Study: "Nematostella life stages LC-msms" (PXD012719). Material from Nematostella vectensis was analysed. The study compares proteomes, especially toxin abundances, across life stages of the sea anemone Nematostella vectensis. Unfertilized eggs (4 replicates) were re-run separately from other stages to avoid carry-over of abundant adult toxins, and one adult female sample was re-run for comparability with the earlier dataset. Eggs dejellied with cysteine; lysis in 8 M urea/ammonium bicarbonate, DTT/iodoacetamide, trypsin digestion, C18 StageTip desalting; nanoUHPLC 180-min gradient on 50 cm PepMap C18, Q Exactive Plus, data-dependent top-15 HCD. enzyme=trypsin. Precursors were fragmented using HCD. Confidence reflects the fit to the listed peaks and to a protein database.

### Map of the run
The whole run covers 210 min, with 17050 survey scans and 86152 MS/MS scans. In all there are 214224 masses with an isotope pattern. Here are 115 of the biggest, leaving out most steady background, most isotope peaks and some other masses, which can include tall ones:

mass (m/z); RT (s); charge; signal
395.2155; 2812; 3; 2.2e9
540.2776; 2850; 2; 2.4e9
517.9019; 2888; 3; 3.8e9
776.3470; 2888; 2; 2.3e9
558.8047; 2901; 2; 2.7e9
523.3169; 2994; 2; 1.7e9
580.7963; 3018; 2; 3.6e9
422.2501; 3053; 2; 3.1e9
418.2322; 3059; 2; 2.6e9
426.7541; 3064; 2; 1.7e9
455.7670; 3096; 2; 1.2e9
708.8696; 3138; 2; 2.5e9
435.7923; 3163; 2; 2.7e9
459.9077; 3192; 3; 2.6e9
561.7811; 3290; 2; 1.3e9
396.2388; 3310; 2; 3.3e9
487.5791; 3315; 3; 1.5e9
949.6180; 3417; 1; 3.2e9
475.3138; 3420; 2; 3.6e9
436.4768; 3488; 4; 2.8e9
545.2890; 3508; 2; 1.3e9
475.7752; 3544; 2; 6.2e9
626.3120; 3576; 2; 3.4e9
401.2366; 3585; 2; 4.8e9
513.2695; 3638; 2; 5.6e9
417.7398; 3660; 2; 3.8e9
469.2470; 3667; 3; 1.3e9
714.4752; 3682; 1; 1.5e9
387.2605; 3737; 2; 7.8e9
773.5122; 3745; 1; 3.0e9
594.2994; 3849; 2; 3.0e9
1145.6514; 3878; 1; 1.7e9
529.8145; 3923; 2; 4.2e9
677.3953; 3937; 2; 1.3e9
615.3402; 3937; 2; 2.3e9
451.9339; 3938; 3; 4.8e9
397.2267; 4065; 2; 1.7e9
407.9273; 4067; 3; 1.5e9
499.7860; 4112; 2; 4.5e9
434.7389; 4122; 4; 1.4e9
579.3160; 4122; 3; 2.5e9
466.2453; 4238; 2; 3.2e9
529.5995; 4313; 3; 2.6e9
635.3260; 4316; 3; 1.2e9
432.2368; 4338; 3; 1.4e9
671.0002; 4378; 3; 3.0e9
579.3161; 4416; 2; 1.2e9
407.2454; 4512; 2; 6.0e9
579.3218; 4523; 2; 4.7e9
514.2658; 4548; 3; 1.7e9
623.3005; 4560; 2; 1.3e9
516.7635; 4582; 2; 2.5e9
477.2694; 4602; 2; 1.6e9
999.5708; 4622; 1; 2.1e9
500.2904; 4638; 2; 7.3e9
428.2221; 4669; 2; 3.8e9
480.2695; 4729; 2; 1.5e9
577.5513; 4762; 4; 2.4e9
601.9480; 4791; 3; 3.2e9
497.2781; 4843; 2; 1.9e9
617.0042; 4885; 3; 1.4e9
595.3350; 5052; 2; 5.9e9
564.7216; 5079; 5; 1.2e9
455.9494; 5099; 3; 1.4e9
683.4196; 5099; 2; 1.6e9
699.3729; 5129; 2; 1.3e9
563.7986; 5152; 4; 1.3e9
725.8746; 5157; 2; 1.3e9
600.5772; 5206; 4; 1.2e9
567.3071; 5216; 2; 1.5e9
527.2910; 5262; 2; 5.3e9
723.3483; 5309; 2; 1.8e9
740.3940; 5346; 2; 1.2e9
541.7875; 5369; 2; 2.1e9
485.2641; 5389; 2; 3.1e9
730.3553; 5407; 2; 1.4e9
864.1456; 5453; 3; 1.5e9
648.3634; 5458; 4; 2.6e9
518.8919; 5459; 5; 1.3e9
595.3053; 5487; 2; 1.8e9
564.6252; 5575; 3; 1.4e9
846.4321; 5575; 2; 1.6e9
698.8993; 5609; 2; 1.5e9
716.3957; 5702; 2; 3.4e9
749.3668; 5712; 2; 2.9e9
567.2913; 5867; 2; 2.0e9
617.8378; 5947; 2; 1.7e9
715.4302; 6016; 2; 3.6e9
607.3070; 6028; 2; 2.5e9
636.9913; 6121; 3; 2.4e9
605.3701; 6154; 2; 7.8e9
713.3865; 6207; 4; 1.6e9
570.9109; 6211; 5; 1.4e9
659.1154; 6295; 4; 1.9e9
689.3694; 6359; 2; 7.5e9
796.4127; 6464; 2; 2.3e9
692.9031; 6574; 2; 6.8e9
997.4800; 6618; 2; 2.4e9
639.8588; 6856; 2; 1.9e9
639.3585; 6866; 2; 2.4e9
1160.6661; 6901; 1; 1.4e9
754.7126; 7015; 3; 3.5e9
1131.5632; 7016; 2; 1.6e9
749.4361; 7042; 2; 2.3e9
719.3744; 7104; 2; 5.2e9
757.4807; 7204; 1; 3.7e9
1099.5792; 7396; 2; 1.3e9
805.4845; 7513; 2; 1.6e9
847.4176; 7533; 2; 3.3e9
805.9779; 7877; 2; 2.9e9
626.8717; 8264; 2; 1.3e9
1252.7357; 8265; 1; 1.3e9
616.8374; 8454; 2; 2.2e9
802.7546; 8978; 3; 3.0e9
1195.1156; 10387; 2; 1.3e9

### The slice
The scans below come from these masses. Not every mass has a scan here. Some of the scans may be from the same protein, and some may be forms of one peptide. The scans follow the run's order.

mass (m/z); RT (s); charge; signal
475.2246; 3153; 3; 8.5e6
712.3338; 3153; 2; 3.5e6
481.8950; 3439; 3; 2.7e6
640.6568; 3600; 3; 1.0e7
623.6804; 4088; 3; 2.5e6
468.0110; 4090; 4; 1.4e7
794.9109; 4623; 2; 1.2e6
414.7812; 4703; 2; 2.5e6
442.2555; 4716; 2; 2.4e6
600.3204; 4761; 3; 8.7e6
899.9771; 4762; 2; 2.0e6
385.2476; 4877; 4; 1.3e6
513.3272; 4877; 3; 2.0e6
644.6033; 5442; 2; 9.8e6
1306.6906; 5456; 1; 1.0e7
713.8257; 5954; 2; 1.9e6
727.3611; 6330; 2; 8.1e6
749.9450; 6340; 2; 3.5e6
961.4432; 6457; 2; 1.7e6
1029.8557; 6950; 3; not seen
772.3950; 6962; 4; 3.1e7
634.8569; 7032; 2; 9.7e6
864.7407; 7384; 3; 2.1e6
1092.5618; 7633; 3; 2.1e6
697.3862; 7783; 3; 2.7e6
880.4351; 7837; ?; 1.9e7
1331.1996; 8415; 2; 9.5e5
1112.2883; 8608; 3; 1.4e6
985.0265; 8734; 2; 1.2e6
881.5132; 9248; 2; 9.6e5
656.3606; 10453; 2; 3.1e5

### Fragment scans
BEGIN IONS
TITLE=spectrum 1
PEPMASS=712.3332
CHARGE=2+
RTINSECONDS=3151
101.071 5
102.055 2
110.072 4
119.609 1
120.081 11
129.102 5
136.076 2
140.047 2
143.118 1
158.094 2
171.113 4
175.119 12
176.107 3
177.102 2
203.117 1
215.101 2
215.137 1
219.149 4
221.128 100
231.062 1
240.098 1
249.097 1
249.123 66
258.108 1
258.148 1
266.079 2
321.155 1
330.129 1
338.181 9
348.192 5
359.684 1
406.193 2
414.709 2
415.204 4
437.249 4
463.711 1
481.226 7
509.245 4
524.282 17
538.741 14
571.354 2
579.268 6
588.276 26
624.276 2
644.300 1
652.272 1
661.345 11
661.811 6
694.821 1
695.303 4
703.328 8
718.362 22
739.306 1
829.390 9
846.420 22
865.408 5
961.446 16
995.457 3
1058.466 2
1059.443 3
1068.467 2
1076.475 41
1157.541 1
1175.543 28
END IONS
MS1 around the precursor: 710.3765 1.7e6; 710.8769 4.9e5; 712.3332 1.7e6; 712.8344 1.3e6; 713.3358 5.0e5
Matched peaks: 175.119: y(1) | 338.181: y(2) | 437.249: y(3) | 524.282: y(4) | 661.345: y(5) | 718.362: y(6) | 359.684: y(6)^2 | 846.420: y(7) | 961.446: y(8) | 481.226: y(8)^2 | 1076.475: y(9) | 538.741: y(9)^2 | 1175.543: y(10) | 588.276: y(10)^2 | 661.811: y(11)^2 | 249.123: b(2) | 348.192: b(3) | 158.094: y(1)-17 | 321.155: y(2)-17 | 829.390: y(7)-17 | 414.709: y(7)-18^2 | 415.204: y(7)-17^2 | 1058.466: y(9)-18 | 1059.443: y(9)-17 | 1157.541: y(10)-18 | 579.268: y(10)-18^2 | 1068.467: b(10)-18 | 221.128: a(2) | 703.328: parent-18^2 | 215.101: int VD | 231.062: int DD | 330.129: int VDD | 101.071: immonium Q | 110.072: immonium H | 120.081: immonium F | 136.076: immonium Y
Peptide candidates: {"TFVDDQGHSVYR": 0.99}

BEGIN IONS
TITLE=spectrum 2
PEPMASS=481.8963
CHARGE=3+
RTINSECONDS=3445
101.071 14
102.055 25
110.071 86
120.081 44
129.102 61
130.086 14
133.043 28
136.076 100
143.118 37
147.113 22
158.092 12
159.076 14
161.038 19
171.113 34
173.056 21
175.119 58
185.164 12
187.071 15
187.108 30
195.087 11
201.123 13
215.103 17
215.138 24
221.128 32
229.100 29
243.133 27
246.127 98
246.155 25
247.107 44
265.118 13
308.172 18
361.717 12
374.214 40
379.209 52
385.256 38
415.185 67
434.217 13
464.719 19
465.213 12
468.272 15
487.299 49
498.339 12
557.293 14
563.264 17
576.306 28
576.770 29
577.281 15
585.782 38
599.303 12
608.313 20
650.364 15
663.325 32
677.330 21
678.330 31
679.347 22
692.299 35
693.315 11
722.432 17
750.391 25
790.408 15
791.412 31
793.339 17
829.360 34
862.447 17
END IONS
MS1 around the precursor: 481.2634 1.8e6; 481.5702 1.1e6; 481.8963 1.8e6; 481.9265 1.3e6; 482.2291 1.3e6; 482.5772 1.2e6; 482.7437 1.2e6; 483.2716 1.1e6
Matched peaks: 175.119: y(1) | 434.217: y(3) | 563.264: y(4) | 692.299: y(5) | 829.360: y(6) | 415.185: y(6)^2 | 464.719: y(7)^2 | 585.782: y(9)^2 | 158.092: y(1)-17 | 576.770: y(9)-18^2 | 133.043: a(1) | 246.127: a(2) | 101.071: immonium Q | 102.055: immonium E | 110.071: immonium H
Peptide candidates: {"C[+57.0215]IELVHEEMQR": 0.99}

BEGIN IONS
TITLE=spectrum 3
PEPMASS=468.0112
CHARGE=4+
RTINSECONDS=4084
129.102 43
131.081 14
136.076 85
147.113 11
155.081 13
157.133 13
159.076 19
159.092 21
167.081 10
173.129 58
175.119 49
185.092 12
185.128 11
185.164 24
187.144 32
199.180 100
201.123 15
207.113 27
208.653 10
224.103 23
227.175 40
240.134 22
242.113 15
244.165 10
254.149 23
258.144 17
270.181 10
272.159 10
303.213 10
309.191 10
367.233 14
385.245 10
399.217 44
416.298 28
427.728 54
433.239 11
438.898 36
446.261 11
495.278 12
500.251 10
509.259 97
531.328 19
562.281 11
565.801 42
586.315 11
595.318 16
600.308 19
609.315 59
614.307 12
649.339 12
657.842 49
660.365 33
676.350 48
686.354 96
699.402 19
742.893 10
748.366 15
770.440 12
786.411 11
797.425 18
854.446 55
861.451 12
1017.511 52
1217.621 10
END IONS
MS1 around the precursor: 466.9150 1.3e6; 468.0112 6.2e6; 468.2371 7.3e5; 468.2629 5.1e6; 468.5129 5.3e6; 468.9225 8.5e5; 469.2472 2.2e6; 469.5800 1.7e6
Matched peaks: 175.119: y(1) | 303.213: y(2) | 416.298: y(3) | 208.653: y(3)^2 | 531.328: y(4) | 660.365: y(5) | 797.425: y(6) | 399.217: y(6)^2 | 854.446: y(7) | 427.728: y(7)^2 | 1017.511: y(8) | 509.259: y(8)^2 | 565.801: y(9)^2 | 1217.621: y(10) | 609.315: y(10)^2 | 657.842: y(11)^2 | 438.898: y(11)^3 | 686.354: y(12)^2 | 742.893: y(13)^2 | 786.411: y(14)^2 | 227.175: b(2) | 385.245: b(4) | 500.251: y(8)-18^2 | 600.308: y(10)-18^2 | 367.233: b(4)-18 | 199.180: a(2) | 131.081: int AS-28 | 155.081: int GP | 157.133: int IA-28 | 159.076: int AS | 167.081: int PS-18 | 173.129: int SI-28 | 185.092: int PS | 185.128: int IA | 201.123: int SI | 224.103: int GPS-18 | 240.134: int SIG-18 | 242.113: int GPS | 254.149: int IAS-18 | 258.144: int SIG | 272.159: int IAS | 136.076: immonium Y
Peptide candidates: {"IIASIGPSIYGHEDIKR": 0.99}

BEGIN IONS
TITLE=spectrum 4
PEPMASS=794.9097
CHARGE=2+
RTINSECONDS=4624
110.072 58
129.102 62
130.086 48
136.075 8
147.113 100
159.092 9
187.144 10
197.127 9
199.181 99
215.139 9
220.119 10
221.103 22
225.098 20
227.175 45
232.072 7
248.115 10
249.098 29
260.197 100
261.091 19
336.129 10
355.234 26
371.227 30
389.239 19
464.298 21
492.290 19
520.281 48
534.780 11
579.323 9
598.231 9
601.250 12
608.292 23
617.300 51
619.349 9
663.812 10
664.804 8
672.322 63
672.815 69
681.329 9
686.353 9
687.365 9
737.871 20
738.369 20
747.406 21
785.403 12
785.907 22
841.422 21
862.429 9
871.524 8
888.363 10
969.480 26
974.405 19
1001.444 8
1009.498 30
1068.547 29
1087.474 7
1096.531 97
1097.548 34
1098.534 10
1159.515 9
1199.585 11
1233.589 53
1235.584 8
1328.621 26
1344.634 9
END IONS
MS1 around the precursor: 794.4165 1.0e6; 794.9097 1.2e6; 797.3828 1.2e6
Matched peaks: 147.113: y(1) | 260.197: y(2) | 389.239: y(3) | 520.281: y(4) | 619.349: y(5) | 747.406: y(6) | 862.429: y(7) | 1009.498: y(8) | 1096.531: y(9) | 1233.589: y(10) | 617.300: y(10)^2 | 681.329: y(11)^2 | 737.871: y(12)^2 | 227.175: b(2) | 355.234: b(3) | 492.290: b(4) | 579.323: b(5) | 841.422: b(7) | 969.480: b(8) | 1068.547: b(9) | 534.780: b(9)^2 | 1199.585: b(10) | 1328.621: b(11) | 129.102: y(1)-18 | 130.086: y(1)-17 | 371.227: y(3)-18 | 608.292: y(10)-18^2 | 1344.634: y(11)-17 | 672.322: y(11)-18^2 | 672.815: y(11)-17^2 | 199.181: a(2) | 464.298: a(4) | 785.403: parent-18^2 | 785.907: parent-17^2 | 225.098: int HS | 261.091: int ME | 110.072: immonium H | 738.369: y(12)^2 isotope
Peptide candidates: {"IIQHSFDQVMEIK picked at isotope +1": 0.99}

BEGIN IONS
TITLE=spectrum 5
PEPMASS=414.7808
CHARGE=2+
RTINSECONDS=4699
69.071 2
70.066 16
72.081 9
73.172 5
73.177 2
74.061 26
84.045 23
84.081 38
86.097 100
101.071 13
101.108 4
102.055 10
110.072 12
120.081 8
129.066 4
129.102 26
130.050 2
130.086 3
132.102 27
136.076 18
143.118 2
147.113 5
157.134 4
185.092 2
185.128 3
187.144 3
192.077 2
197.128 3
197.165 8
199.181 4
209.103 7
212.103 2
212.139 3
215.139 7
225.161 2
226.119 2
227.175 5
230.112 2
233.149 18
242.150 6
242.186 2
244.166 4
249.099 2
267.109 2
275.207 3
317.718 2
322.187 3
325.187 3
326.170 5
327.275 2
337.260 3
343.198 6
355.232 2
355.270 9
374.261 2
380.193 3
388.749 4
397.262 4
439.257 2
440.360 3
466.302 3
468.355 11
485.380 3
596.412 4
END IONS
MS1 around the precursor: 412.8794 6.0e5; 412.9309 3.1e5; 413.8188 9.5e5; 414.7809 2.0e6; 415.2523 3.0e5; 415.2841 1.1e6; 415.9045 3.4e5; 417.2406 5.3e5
Matched peaks: 132.102: y(1) | 233.149: y(2) | 242.186: b(2) | 355.270: b(3) | 468.355: b(4) | 596.412: b(5) | 215.139: y(2)-18 | 343.198: y(3)-18 | 225.161: b(2)-17 | 337.260: b(3)-18 | 101.108: a(1) | 327.275: a(3) | 440.360: a(4) | 355.232: int IIQ | 74.061: immonium T | 84.045: immonium Q-17 | 84.081: immonium K-17 | 86.097: immonium L/I | 101.071: immonium Q
Peptide candidates: {"KLIIQTL": 0.99}

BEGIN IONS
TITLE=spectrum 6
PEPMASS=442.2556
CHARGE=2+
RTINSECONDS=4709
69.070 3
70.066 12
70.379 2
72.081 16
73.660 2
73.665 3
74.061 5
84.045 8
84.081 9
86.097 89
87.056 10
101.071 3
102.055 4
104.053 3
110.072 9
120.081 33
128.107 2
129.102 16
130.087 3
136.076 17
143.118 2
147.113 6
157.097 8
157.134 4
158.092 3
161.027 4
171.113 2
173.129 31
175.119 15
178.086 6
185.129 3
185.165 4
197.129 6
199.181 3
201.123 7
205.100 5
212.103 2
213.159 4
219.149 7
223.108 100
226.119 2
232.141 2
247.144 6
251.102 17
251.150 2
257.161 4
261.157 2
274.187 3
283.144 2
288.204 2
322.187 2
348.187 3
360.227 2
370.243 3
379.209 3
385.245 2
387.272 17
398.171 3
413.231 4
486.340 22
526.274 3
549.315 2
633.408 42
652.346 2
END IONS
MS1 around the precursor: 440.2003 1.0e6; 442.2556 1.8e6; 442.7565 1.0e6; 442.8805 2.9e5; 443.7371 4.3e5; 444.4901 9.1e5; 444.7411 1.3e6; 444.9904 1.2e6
Matched peaks: 175.119: y(1) | 274.187: y(2) | 387.272: y(3) | 486.340: y(4) | 633.408: y(5) | 251.102: b(2) | 398.171: b(3) | 158.092: y(1)-17 | 257.161: y(2)-17 | 370.243: y(3)-17 | 223.108: a(2) | 185.165: int VI-28 | 213.159: int VI | 219.149: int FV-28 | 247.144: int FV | 360.227: int FVI | 72.081: immonium V | 86.097: immonium L/I | 120.081: immonium F | 136.076: immonium Y
Peptide candidates: {"SYFVIVR": 0.99}

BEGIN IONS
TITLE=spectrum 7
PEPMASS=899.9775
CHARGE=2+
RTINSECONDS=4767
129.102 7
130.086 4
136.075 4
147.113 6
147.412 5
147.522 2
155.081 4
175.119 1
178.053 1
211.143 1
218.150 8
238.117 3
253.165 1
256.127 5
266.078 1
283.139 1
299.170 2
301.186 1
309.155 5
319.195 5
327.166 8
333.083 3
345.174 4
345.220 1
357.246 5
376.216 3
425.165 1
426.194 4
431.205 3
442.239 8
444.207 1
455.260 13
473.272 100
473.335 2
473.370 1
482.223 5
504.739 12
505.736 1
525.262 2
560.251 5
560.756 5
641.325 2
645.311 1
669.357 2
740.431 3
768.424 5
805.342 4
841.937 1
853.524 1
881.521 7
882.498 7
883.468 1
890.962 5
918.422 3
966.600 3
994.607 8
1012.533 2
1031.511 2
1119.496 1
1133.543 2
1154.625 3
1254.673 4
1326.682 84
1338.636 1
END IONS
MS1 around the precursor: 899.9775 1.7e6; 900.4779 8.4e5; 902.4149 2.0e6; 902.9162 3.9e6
Matched peaks: 147.113: y(1) | 218.150: y(2) | 319.195: y(3) | 376.216: y(4) | 473.272: y(5) | 645.311: y(7) | 805.342: y(8) | 918.422: y(9) | 1031.511: y(10) | 442.239: b(4) | 669.357: b(6) | 768.424: b(7) | 881.521: b(8) | 994.607: b(9) | 1154.625: b(10) | 1326.682: b(12) | 129.102: y(1)-18 | 130.086: y(1)-17 | 301.186: y(3)-18 | 455.260: y(5)-18 | 253.165: b(2)-17 | 740.431: a(7) | 853.524: a(8) | 966.600: a(9) | 890.962: parent-18^2 | 155.081: int PG | 238.117: int PGT-18 | 256.127: int PGT | 327.166: int PGTA | 333.083: int C[+57.0215]GD
Peptide candidates: {"IRGDINVLLC[+57.0215]GDPGTAK": 0.99}

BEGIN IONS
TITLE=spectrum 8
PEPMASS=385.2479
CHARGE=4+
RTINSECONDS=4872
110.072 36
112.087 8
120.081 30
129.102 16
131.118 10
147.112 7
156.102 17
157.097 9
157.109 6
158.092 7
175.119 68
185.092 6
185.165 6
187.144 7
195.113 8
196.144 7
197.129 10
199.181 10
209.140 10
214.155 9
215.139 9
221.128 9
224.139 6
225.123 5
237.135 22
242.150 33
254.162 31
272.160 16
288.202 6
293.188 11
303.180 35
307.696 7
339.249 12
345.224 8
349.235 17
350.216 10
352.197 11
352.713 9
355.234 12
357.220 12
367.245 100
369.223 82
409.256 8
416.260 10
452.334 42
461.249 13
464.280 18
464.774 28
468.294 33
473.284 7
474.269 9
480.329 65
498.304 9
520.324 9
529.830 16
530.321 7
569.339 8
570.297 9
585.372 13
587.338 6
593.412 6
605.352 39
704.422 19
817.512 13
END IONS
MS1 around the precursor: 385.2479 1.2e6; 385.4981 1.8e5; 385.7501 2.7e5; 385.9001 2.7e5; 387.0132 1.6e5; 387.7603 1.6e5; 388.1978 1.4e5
Matched peaks: 175.119: y(1) | 369.223: y(3) | 468.294: y(4) | 605.352: y(5) | 303.180: y(5)^2 | 704.422: y(6) | 352.713: y(6)^2 | 817.512: y(7) | 409.256: y(7)^2 | 473.284: y(8)^2 | 529.830: y(9)^2 | 254.162: b(2) | 367.245: b(3) | 480.329: b(4) | 593.412: b(5) | 585.372: b(10)^2 | 157.109: y(1)-18 | 158.092: y(1)-17 | 352.197: y(3)-17 | 464.774: y(8)-17^2 | 237.135: b(2)-17 | 349.235: b(3)-18 | 350.216: b(3)-17 | 288.202: b(5)-18^2 | 339.249: a(3) | 452.334: a(4) | 195.113: int PP | 197.129: int VP | 214.155: int LQ-28 | 242.150: int LQ | 355.234: int ILQ | 110.072: immonium H | 112.087: immonium R-17
Peptide candidates: {"RPLILQLVHVPPR": 0.99}

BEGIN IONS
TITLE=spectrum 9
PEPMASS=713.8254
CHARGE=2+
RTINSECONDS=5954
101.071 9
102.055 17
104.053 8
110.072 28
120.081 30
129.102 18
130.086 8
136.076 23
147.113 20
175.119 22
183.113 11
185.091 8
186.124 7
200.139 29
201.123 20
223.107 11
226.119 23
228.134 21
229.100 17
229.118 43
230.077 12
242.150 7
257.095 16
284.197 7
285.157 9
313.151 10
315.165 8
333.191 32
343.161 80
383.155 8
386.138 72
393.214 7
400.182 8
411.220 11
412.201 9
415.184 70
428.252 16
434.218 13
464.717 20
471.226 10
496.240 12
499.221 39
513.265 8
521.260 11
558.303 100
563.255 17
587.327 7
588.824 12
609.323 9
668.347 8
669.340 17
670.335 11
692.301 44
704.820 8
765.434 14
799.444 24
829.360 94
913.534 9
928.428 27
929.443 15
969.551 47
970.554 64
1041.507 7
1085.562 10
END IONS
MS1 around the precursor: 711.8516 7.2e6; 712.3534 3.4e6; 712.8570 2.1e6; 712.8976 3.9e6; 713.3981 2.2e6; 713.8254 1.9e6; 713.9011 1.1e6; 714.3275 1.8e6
Compared with scan 2, this peptide measures about 17.03 Da lighter. The peaks in common include scan 2's y(1), y(3), y(4), y(5), y(6), y(6)^2 and y(7)^2.
Matched peaks: 175.119: y(1) | 434.218: y(3) | 563.255: y(4) | 692.301: y(5) | 829.360: y(6) | 415.184: y(6)^2 | 928.428: y(7) | 464.717: y(7)^2 | 1041.507: y(8) | 521.260: y(8)^2 | 257.095: b(2) | 386.138: b(3) | 499.221: b(4) | 229.100: a(2) | 471.226: a(4) | 704.820: parent-18^2 | 101.071: immonium Q | 102.055: immonium E | 104.053: immonium M | 110.072: immonium H
Peptide candidates: {"C[+39.9949]IELVHEEMQR": 0.75, "anything else": 0.25}

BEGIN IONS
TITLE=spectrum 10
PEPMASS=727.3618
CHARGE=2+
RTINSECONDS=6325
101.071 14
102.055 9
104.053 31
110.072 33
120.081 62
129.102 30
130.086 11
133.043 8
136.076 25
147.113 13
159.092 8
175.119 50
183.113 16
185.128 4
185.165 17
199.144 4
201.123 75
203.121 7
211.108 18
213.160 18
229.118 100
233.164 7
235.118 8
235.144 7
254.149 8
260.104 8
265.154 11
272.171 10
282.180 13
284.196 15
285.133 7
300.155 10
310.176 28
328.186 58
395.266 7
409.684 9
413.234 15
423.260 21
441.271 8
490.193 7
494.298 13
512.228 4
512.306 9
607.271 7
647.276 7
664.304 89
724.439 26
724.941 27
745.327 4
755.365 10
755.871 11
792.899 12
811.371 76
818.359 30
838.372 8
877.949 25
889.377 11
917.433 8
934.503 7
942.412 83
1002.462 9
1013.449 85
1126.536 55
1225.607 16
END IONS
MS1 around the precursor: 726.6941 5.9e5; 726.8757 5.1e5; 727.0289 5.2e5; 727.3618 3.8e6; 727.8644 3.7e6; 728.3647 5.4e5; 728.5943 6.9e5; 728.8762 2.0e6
Matched peaks: 175.119: y(1) | 664.304: y(5) | 811.371: y(6) | 942.412: y(7) | 1013.449: y(8) | 1126.536: y(9) | 1225.607: y(10) | 229.118: b(2) | 328.186: b(3) | 441.271: b(4) | 512.306: b(5) | 647.276: y(5)-17 | 211.108: b(2)-18 | 310.176: b(3)-18 | 423.260: b(4)-18 | 494.298: b(5)-18 | 102.055: a(1) | 201.123: a(2) | 185.128: int LA | 185.165: int VL-28 | 199.144: int VV | 213.160: int VL | 284.196: int VLA | 490.193: int PNYD | 104.053: immonium M | 120.081: immonium F | 136.076: immonium Y
Peptide candidates: {"EVVLAMFPNYDR": 0.99}

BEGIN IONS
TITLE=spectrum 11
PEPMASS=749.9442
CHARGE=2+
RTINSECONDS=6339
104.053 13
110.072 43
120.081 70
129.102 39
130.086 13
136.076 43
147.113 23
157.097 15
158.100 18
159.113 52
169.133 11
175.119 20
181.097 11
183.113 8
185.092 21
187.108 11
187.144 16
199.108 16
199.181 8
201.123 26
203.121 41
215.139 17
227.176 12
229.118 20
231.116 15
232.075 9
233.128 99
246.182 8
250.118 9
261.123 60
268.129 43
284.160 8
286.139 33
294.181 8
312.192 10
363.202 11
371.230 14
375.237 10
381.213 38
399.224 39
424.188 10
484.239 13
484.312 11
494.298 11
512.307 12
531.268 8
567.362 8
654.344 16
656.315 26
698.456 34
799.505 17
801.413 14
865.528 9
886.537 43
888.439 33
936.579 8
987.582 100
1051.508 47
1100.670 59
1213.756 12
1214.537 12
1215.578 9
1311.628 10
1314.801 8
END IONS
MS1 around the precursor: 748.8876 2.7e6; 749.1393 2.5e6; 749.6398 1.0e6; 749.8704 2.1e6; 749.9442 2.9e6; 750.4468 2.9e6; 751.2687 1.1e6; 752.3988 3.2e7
Matched peaks: 175.119: y(1) | 375.237: y(3) | 698.456: y(6) | 799.505: y(7) | 886.537: y(8) | 987.582: y(9) | 494.298: y(9)^2 | 1100.670: y(10) | 1213.756: y(11) | 1314.801: y(12) | 185.092: b(2) | 286.139: b(3) | 399.224: b(4) | 512.307: b(5) | 268.129: b(3)-18 | 381.213: b(4)-18 | 157.097: a(2) | 371.230: a(4) | 484.312: a(5) | 294.181: int PTL-18 | 312.192: int PTL
Peptide candidates: {"SPTLLTSTPLILSR": 0.99}
Further peaks fit a co-eluting peptide: SVPYYSFGLSYSK (2+), giving 147.113: y(1) | 187.108: b(2) | 284.160: b(3) | 484.239: y(4) | 654.344: y(6) | 801.413: y(7) | 1051.508: y(9) | 1311.628: y(11)

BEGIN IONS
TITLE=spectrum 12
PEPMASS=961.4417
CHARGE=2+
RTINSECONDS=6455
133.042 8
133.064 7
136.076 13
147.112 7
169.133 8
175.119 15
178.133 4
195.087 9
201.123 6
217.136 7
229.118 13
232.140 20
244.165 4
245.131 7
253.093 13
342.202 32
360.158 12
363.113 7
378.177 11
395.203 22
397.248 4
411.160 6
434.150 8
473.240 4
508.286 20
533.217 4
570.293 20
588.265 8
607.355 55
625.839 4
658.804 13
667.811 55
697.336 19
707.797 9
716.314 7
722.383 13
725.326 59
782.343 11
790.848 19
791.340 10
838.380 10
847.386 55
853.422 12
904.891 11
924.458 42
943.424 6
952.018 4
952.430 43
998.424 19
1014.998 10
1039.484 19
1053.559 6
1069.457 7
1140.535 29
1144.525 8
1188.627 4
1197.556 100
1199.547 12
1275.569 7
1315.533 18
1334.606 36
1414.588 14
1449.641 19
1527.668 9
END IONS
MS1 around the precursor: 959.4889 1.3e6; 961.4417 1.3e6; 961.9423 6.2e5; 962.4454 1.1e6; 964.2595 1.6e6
Matched peaks: 175.119: y(1) | 232.140: y(2) | 395.203: y(3) | 508.286: y(4) | 607.355: y(5) | 722.383: y(6) | 853.422: y(7) | 924.458: y(8) | 1039.484: y(9) | 1140.535: y(10) | 1197.556: y(11) | 1334.606: y(12) | 667.811: y(12)^2 | 1449.641: y(13) | 790.848: y(14)^2 | 847.386: y(15)^2 | 904.891: y(16)^2 | 229.118: b(2) | 342.202: b(3) | 473.240: b(4) | 588.265: b(5) | 725.326: b(6) | 782.343: b(7) | 998.424: b(9) | 1069.457: b(10) | 1315.533: b(12) | 1414.588: b(13) | 707.797: b(13)^2 | 1527.668: b(14) | 378.177: y(3)-17 | 658.804: y(12)-18^2 | 716.314: y(13)-18^2 | 838.380: y(15)-18^2 | 201.123: a(2) | 697.336: a(6) | 952.430: parent-18^2 | 195.087: int HG | 217.136: int LM-28 | 245.131: int LM | 253.093: int DH | 360.158: int DLM | 411.160: int DHGT | 136.076: immonium Y
Peptide candidates: {"LDLMDHGTDAMDVLYGR": 0.99}

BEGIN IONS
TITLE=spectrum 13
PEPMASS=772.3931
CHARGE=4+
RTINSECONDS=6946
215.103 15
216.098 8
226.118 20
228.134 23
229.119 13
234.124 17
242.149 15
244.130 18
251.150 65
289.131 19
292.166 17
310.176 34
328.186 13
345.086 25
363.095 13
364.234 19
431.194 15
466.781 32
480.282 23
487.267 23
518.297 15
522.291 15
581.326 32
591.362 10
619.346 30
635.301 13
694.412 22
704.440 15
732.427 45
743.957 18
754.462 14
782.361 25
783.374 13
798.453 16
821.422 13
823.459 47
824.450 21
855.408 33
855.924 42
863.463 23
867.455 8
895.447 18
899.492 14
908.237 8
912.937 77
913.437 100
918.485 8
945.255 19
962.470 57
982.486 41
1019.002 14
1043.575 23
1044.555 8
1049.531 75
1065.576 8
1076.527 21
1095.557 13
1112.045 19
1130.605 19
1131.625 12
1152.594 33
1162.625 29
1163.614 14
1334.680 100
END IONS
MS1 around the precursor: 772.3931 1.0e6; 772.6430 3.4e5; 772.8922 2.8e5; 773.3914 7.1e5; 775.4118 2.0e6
Matched peaks: 310.176: y(2) | 480.282: y(4) | 581.326: y(5) | 694.412: y(6) | 823.459: y(7) | 1065.576: y(9) | 1334.680: y(12) | 912.937: y(16)^2 | 962.470: y(17)^2 | 1019.002: y(18)^2 | 1076.527: y(19)^2 | 1112.045: y(20)^2 | 292.166: b(2) | 619.346: b(5) | 732.427: b(6) | 863.463: b(7) | 1049.531: b(9) | 1162.625: b(10) | 215.103: int DV | 229.119: int DL | 244.130: int KD | 289.131: int C[+57.0215]K | 328.186: int DVI | 345.086: int DSC[+57.0215]-18 | 363.095: int DSC[+57.0215] | 431.194: int LMAD | 913.437: y(16)^2 isotope
Peptide candidates: {"YKDVILMADLVDSC[+57.0215]KPGDEIELTGIYK picked at isotope +1": 0.99}

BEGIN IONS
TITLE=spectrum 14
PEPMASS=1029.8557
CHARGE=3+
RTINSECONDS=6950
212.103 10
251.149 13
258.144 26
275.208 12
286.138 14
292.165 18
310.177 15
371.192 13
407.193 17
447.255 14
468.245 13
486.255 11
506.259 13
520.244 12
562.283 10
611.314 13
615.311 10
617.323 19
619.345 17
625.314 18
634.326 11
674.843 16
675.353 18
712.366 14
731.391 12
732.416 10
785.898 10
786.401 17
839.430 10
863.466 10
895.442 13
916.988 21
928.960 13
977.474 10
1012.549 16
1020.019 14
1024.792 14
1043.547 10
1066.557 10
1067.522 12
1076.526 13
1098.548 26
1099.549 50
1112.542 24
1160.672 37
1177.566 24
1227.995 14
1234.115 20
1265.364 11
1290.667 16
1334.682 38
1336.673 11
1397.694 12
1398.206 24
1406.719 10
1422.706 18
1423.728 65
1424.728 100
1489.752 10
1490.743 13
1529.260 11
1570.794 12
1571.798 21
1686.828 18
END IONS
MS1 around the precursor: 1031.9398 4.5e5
Matched peaks: 310.177: y(2) | 1334.682: y(12) | 1076.526: y(19)^2 | 1177.566: y(21)^2 | 1234.115: y(22)^2 | 1290.667: y(23)^2 | 1397.694: y(25)^2 | 292.165: b(2) | 407.193: b(3) | 506.259: b(4) | 619.345: b(5) | 863.466: b(7) | 1067.522: y(19)-18^2 | 1398.206: y(25)^2 isotope
Peptide candidates: {"YKDVILMADLVDSC[+57.0215]KPGDEIELTGIYK picked at isotope +2": 0.90}

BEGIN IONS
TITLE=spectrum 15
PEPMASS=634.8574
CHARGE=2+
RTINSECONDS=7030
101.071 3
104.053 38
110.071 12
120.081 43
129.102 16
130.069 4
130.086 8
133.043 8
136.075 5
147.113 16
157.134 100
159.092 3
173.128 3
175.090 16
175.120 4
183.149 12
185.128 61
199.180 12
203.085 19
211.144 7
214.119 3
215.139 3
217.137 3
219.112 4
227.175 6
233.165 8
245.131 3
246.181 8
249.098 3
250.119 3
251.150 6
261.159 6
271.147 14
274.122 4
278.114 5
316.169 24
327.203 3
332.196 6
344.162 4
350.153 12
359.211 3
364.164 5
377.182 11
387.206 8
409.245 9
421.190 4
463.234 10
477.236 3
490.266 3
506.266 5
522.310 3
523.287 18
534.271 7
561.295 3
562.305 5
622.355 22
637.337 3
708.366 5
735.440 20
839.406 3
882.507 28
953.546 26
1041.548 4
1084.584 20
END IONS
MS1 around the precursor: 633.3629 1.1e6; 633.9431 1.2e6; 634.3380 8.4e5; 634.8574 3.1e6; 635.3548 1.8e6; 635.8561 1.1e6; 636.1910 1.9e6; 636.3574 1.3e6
Matched peaks: 147.113: y(1) | 246.181: y(2) | 409.245: y(3) | 523.287: y(4) | 622.355: y(5) | 735.440: y(6) | 882.507: y(7) | 953.546: y(8) | 1084.584: y(9) | 185.128: b(2) | 316.169: b(3) | 387.206: b(4) | 534.271: b(5) | 129.102: y(1)-18 | 130.086: y(1)-17 | 506.266: y(4)-17 | 157.134: a(2) | 359.211: a(4) | 175.090: int MA-28 | 203.085: int MA | 214.119: int VN | 217.137: int IM-28 | 219.112: int AF | 233.165: int FL-28 | 245.131: int IM | 250.119: int NY-28 | 261.159: int FL | 278.114: int NY | 327.203: int LVN | 332.196: int AFL | 350.153: int MAF | 377.182: int VNY | 463.234: int IMAF | 490.266: int LVNY | 104.053: immonium M | 120.081: immonium F | 136.075: immonium Y
Peptide candidates: {"AIMAFLVNYVK": 0.99}

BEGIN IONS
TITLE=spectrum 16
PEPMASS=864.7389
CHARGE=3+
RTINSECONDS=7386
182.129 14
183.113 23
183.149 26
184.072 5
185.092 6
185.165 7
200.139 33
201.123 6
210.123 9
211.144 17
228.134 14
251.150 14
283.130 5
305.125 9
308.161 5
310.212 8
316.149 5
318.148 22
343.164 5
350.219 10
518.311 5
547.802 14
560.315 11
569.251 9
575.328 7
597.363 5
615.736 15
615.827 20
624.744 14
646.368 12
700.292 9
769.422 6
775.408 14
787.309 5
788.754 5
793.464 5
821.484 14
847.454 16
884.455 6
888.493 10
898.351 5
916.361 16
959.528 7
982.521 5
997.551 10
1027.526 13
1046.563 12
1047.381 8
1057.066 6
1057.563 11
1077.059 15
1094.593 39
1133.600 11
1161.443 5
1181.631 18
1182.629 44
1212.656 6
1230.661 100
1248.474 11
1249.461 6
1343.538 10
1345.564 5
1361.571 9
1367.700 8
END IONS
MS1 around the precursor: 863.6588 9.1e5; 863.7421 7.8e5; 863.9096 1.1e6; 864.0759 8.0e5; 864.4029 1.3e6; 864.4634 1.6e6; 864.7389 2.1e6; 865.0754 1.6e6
Matched peaks: 575.328: y(4) | 646.368: y(5) | 775.408: y(6) | 888.493: y(7) | 959.528: y(8) | 1046.563: y(9) | 1133.600: y(10) | 1230.661: y(11) | 615.827: y(11)^2 | 201.123: b(2) | 569.251: b(5) | 700.292: b(6) | 916.361: b(8) | 1161.443: b(10) | 1248.474: b(11) | 624.744: b(11)^2 | 1361.571: b(12) | 183.113: b(2)-18 | 898.351: b(8)-18 | 615.736: b(11)-18^2 | 1343.538: b(12)-18 | 183.149: int IP-28 | 185.092: int PS | 211.144: int IP | 343.164: int PSSA
Peptide candidates: {"SLC[+57.0215]HAMSEMNSIPSSALEAWLTR picked at isotope +1": 0.99}

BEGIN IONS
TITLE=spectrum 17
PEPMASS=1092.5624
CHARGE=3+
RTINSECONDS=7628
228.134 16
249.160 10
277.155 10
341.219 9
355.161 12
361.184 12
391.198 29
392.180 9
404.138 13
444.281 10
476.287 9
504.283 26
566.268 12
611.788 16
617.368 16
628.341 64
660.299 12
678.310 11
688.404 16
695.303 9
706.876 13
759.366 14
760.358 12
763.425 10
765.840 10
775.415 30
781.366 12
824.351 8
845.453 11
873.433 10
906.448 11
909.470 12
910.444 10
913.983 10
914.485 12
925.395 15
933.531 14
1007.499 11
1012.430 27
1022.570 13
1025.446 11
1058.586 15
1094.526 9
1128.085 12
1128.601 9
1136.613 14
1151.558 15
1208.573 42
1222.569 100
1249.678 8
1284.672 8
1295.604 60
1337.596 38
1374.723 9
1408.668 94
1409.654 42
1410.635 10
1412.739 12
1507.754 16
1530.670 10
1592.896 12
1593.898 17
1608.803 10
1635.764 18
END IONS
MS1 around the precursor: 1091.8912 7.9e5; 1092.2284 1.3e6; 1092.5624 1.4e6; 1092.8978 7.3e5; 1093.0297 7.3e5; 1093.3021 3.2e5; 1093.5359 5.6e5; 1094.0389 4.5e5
Matched peaks: 566.268: y(4) | 695.303: y(5) | 824.351: y(6) | 925.395: y(7) | 1012.430: y(8) | 1222.569: y(10) | 611.788: y(10)^2 | 1337.596: y(11) | 1635.764: y(14) | 277.155: b(2) | 391.198: b(3) | 504.283: b(4) | 617.368: b(5) | 1058.586: b(9) | 1284.672: b(11) | 1412.739: b(12) | 706.876: b(12)^2 | 763.425: b(13)^2 | 933.531: b(16)^2 | 660.299: y(11)-18^2 | 249.160: a(2) | 476.287: a(4) | 341.219: int NIL | 355.161: int PEQ
Peptide candidates: {"IYNILKPDTPEQIINLADPLSTEENYNR picked at isotope +2": 0.99}

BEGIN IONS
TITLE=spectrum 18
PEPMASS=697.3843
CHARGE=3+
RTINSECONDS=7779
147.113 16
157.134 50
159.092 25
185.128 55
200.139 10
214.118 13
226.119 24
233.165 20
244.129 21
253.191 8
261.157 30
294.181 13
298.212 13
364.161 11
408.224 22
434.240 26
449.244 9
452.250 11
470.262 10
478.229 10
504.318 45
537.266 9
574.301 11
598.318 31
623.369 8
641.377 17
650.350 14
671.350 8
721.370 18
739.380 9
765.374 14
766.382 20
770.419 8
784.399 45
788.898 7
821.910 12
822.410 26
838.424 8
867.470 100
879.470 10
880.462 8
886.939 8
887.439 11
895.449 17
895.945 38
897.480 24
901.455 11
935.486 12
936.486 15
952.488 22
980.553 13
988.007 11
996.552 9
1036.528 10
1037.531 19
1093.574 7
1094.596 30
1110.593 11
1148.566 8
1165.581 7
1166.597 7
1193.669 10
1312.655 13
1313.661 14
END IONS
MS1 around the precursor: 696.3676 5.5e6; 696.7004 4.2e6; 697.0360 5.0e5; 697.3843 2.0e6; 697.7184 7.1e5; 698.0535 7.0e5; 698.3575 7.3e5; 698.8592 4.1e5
Matched peaks: 147.113: y(1) | 294.181: y(2) | 504.318: y(4) | 641.377: y(5) | 770.419: y(6) | 867.470: y(7) | 434.240: y(7)^2 | 980.553: y(8) | 1094.596: y(9) | 1193.669: y(10) | 470.262: b(4) | 598.318: b(5) | 784.399: b(6) | 897.480: b(7) | 449.244: b(7)^2 | 996.552: b(8) | 1110.593: b(9) | 452.250: b(4)-18 | 766.382: b(6)-18 | 879.470: b(7)-18 | 880.462: b(7)-17 | 1093.574: b(9)-17 | 214.118: int VN | 244.129: int DK | 364.161: int PEH | 574.301: int PEHPL | 721.370: int PEHPLF | 159.092: immonium W
Peptide candidates: {"[+42.0106]-ADKLQWLVNLPEHPLFK": 0.99}

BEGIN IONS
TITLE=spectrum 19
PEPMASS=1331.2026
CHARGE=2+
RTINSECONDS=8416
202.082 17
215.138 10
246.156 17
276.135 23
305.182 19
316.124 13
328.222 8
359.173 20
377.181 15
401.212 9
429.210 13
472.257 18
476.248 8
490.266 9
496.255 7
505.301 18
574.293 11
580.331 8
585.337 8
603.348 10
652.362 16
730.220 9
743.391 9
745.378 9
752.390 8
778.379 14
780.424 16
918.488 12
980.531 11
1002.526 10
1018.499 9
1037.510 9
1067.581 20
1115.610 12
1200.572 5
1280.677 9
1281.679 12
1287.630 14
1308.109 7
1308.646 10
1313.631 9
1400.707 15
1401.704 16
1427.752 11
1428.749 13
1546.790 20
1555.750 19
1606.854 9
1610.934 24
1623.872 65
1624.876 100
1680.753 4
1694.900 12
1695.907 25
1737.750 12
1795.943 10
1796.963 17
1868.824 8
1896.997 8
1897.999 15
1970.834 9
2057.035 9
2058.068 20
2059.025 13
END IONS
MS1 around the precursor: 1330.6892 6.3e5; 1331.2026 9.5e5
Matched peaks: 305.182: y(3) | 505.301: y(5) | 652.362: y(6) | 780.424: y(7) | 980.531: y(9) | 1067.581: y(10) | 1280.677: y(12) | 1427.752: y(13) | 1623.872: y(15) | 1694.900: y(16) | 1795.943: y(17) | 1896.997: y(18) | 2057.035: y(19) | 276.135: b(2) | 377.181: b(3) | 490.266: b(4) | 603.348: b(5) | 1606.854: y(15)-17 | 359.173: b(3)-18 | 472.257: b(4)-18 | 585.337: b(5)-18 | 745.378: b(6)-18 | 1018.499: b(9)-18 | 328.222: int TLL | 476.248: int SLQF | 1281.679: y(12) isotope | 1428.749: y(13) isotope | 1624.876: y(15) isotope | 1695.907: y(16) isotope | 1897.999: y(18) isotope
Peptide candidates: {"FQTLLC[+57.0215]TTAPVFNVSSLQFSITGK picked at isotope +2": 0.99}

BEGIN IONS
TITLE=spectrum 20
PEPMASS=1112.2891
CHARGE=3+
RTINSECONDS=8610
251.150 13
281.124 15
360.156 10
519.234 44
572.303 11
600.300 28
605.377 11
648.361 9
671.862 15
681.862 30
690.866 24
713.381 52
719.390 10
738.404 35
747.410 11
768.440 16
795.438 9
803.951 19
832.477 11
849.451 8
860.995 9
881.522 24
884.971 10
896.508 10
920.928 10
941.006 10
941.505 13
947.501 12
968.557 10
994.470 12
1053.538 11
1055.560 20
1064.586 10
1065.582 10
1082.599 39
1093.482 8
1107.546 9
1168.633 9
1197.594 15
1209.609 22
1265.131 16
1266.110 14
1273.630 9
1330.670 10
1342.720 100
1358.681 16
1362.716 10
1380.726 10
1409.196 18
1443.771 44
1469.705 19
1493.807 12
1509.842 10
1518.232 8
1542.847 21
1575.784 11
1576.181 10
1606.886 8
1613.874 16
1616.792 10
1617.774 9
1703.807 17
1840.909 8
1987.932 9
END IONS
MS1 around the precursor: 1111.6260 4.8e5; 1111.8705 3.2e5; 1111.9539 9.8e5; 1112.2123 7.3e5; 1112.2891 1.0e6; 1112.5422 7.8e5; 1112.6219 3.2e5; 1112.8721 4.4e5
Matched peaks: 648.361: y(6) | 719.390: y(7) | 832.477: y(8) | 947.501: y(9) | 1342.720: y(13) | 671.862: y(13)^2 | 1443.771: y(14) | 1542.847: y(15) | 1613.874: y(16) | 251.150: b(2) | 605.377: b(5) | 768.440: b(6) | 881.522: b(7) | 968.557: b(8) | 1082.599: b(9) | 1380.726: b(12) | 690.866: b(12)^2 | 1493.807: b(13) | 747.410: b(13)^2 | 1606.886: b(14) | 803.951: b(14)^2 | 713.381: y(14)-18^2 | 1064.586: b(9)-18 | 1362.716: b(12)-18 | 681.862: b(12)-18^2 | 738.404: b(13)-18^2 | 795.438: b(14)-17^2 | 1065.582: b(9)-18 isotope
Peptide candidates: {"HLILQYISNPNSIILAVTPANIDLATSEALK picked at isotope +2": 0.99}

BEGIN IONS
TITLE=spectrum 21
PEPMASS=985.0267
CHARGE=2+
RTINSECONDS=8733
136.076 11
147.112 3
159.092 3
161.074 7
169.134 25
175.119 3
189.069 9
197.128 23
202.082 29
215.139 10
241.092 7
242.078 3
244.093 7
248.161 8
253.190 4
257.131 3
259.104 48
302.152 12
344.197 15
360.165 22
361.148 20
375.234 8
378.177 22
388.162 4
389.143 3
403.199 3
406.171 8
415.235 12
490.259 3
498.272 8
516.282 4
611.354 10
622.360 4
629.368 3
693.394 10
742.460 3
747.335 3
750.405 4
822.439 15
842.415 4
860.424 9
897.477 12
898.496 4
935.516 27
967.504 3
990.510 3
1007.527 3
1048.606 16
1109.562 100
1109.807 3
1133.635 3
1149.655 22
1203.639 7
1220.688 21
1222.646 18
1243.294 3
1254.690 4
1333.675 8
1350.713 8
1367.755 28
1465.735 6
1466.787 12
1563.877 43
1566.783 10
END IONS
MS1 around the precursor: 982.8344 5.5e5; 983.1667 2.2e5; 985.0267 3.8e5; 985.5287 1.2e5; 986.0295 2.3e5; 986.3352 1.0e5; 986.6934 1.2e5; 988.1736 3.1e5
Matched peaks: 147.112: y(1) | 248.161: y(2) | 622.360: y(5) | 693.394: y(6) | 822.439: y(7) | 935.516: y(8) | 1048.606: y(9) | 1149.655: y(10) | 1220.688: y(11) | 1367.755: y(12) | 1563.877: y(14) | 202.082: b(2) | 259.104: b(3) | 406.171: b(4) | 241.092: b(3)-18 | 242.078: b(3)-17 | 388.162: b(4)-18 | 389.143: b(4)-17 | 378.177: a(4) | 169.134: int PV-28 | 197.128: int PV | 215.139: int TI | 302.152: int GFP | 344.197: int FPV | 415.235: int PVFA | 516.282: int PVFAT | 629.368: int PVFATI
Peptide candidates: {"SNGFPVFATIIEANFITK": 0.99}

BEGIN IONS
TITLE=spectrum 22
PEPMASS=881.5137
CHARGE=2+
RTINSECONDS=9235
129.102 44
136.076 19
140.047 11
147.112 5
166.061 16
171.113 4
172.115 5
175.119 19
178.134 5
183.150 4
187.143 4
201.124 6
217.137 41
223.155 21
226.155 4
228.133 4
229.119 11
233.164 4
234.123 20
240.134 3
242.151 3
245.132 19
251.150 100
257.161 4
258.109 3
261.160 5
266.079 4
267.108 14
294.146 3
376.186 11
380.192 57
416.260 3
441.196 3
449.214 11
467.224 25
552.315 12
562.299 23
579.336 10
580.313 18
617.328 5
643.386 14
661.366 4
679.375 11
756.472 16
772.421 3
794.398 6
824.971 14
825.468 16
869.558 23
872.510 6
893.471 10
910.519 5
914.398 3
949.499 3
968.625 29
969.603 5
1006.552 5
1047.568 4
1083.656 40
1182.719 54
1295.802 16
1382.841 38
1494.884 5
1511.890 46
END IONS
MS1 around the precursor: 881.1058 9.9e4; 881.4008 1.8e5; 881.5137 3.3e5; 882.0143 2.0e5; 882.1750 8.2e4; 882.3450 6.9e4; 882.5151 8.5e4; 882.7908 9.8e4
Matched peaks: 175.119: y(1) | 416.260: y(3) | 643.386: y(5) | 756.472: y(6) | 869.558: y(7) | 968.625: y(8) | 1083.656: y(9) | 1182.719: y(10) | 1295.802: y(11) | 1382.841: y(12) | 1511.890: y(13) | 824.971: y(14)^2 | 251.150: b(2) | 380.192: b(3) | 467.224: b(4) | 580.313: b(5) | 679.375: b(6) | 794.398: b(7) | 893.471: b(8) | 1006.552: b(9) | 449.214: b(4)-18 | 562.299: b(5)-18 | 661.366: b(6)-18 | 223.155: a(2) | 552.315: a(5) | 872.510: parent-18^2 | 201.124: int SI | 228.133: int IN | 242.151: int LQ | 267.108: int HE | 825.468: y(14)^2 isotope
Peptide candidates: {"LHESIVDVIINLLQR": 0.99}

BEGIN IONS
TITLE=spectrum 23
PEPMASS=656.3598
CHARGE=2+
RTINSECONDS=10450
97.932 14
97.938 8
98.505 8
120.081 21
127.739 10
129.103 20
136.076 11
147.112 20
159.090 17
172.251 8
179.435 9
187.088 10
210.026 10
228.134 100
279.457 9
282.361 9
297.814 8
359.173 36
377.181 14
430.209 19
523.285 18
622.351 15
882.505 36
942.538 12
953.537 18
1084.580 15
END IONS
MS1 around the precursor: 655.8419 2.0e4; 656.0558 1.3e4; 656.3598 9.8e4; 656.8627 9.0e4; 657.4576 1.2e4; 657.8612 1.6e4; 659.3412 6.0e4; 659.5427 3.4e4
Compared with scan 15, this peptide measures about 43.00 Da heavier. The peaks in common include scan 15's y(1), y(4), y(5), y(7), y(8) and y(9). Moved by the same mass: scan 15's b(2) to 228.134, b(3) to 359.173, b(4) to 430.209.
Matched peaks: 147.112: y(1) | 523.285: y(4) | 622.351: y(5) | 882.505: y(7) | 953.537: y(8) | 1084.580: y(9) | 228.134: b(2) | 359.173: b(3) | 430.209: b(4) | 129.103: y(1)-18 | 377.181: int VNY | 120.081: immonium F | 136.076: immonium Y
Peptide candidates: {"[+43.0058]-AIMAFLVNYVK": 0.90}

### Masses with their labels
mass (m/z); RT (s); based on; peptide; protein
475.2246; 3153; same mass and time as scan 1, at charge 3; TFVDDQGHSVYR; DNA replication licensing factor MCM2 (A7SMI2)
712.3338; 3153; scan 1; TFVDDQGHSVYR; DNA replication licensing factor MCM2 (A7SMI2)
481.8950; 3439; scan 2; C[+57.0215]IELVHEEMQR; dynamin GTPase (A7SN34)
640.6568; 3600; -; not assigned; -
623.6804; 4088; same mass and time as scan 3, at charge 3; IIASIGPSIYGHEDIKR; DNA replication licensing factor MCM2 (A7SMI2)
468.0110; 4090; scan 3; IIASIGPSIYGHEDIKR; DNA replication licensing factor MCM2 (A7SMI2)
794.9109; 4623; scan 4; IIQHSFDQVMEIK picked at isotope +1; dynamin GTPase (A7SN34)
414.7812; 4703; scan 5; KLIIQTL; DNA replication licensing factor MCM2 (A7SMI2)
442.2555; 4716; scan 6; SYFVIVR; dynamin GTPase (A7SN34)
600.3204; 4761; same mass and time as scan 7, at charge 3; IRGDINVLLC[+57.0215]GDPGTAK; DNA replication licensing factor MCM2 (A7SMI2)
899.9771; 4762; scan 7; IRGDINVLLC[+57.0215]GDPGTAK; DNA replication licensing factor MCM2 (A7SMI2)
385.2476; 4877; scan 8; RPLILQLVHVPPR; dynamin GTPase (A7SN34)
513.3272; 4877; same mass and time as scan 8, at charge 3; RPLILQLVHVPPR; dynamin GTPase (A7SN34)
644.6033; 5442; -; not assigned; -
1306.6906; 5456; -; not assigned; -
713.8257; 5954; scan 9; C[+39.9949]IELVHEEMQR (uncertain); dynamin GTPase (A7SN34), if the peptide is right
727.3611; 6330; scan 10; EVVLAMFPNYDR; DNA replication licensing factor MCM2 (A7SMI2)
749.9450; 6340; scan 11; SPTLLTSTPLILSR; UBR-type domain-containing protein (A7RYW6)
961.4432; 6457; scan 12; LDLMDHGTDAMDVLYGR; dynamin GTPase (A7SN34)
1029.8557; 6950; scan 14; YKDVILMADLVDSC[+57.0215]KPGDEIELTGIYK picked at isotope +2; DNA replication licensing factor MCM2 (A7SMI2)
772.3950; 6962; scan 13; YKDVILMADLVDSC[+57.0215]KPGDEIELTGIYK picked at isotope +1; DNA replication licensing factor MCM2 (A7SMI2)
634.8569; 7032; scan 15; AIMAFLVNYVK; dynamin GTPase (A7SN34)
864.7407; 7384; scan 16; SLC[+57.0215]HAMSEMNSIPSSALEAWLTR picked at isotope +1; UBR-type domain-containing protein (A7RYW6)
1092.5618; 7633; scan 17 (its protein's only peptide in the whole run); IYNILKPDTPEQIINLADPLSTEENYNR picked at isotope +2; Nuclear pore complex protein Nup88 (A7SAH3) (rests on one peptide)
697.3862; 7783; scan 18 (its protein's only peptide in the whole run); [+42.0106]-ADKLQWLVNLPEHPLFK; Nuclear pore complex protein Nup88 (A7SAH3) (rests on one peptide)
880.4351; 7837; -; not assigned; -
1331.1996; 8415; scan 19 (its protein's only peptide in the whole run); FQTLLC[+57.0215]TTAPVFNVSSLQFSITGK picked at isotope +2; Nuclear pore complex protein Nup88 (A7SAH3) (rests on one peptide)
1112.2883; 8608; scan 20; HLILQYISNPNSIILAVTPANIDLATSEALK picked at isotope +2; dynamin GTPase (A7SN34)
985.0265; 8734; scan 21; SNGFPVFATIIEANFITK; DNA replication licensing factor MCM2 (A7SMI2)
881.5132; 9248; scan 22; LHESIVDVIINLLQR; dynamin GTPase (A7SN34)
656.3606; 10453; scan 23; [+43.0058]-AIMAFLVNYVK; dynamin GTPase (A7SN34)

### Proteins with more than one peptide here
- Scans 1, 3, 5, 7, 10, 13, 14 and 21: 7 peptides of DNA replication licensing factor MCM2 (NEMVEDRAFT_v1g191344, A7SMI2). These scans cover residues 129-140, 189-200, 317-343, 353-370, 401-417, 437-453 and 817-823 of its 823 residues.
- Scans 2, 4, 6, 8, 12, 15, 20, 22 and 23: 8 peptides of dynamin GTPase (NEMVEDRAFT_v1g191557, A7SN34). These scans cover residues 61-73, 177-207, 226-242, 440-463, 468-482, 635-641 and 651-661 of its 718 residues. Scan 9 may belong here too.
- Scans 11 and 16: 2 peptides of UBR-type domain-containing protein (NEMVEDRAFT_v1g164322, A7RYW6). These scans cover residues 157-170 and 780-802 of its 1764 residues.
- Scans 17, 18 and 19: 3 peptides of Nuclear pore complex protein Nup88 (NEMVEDRAFT_v1g110975, A7SAH3). These scans cover residues 2-18, 72-95 and 173-200 of its 671 residues.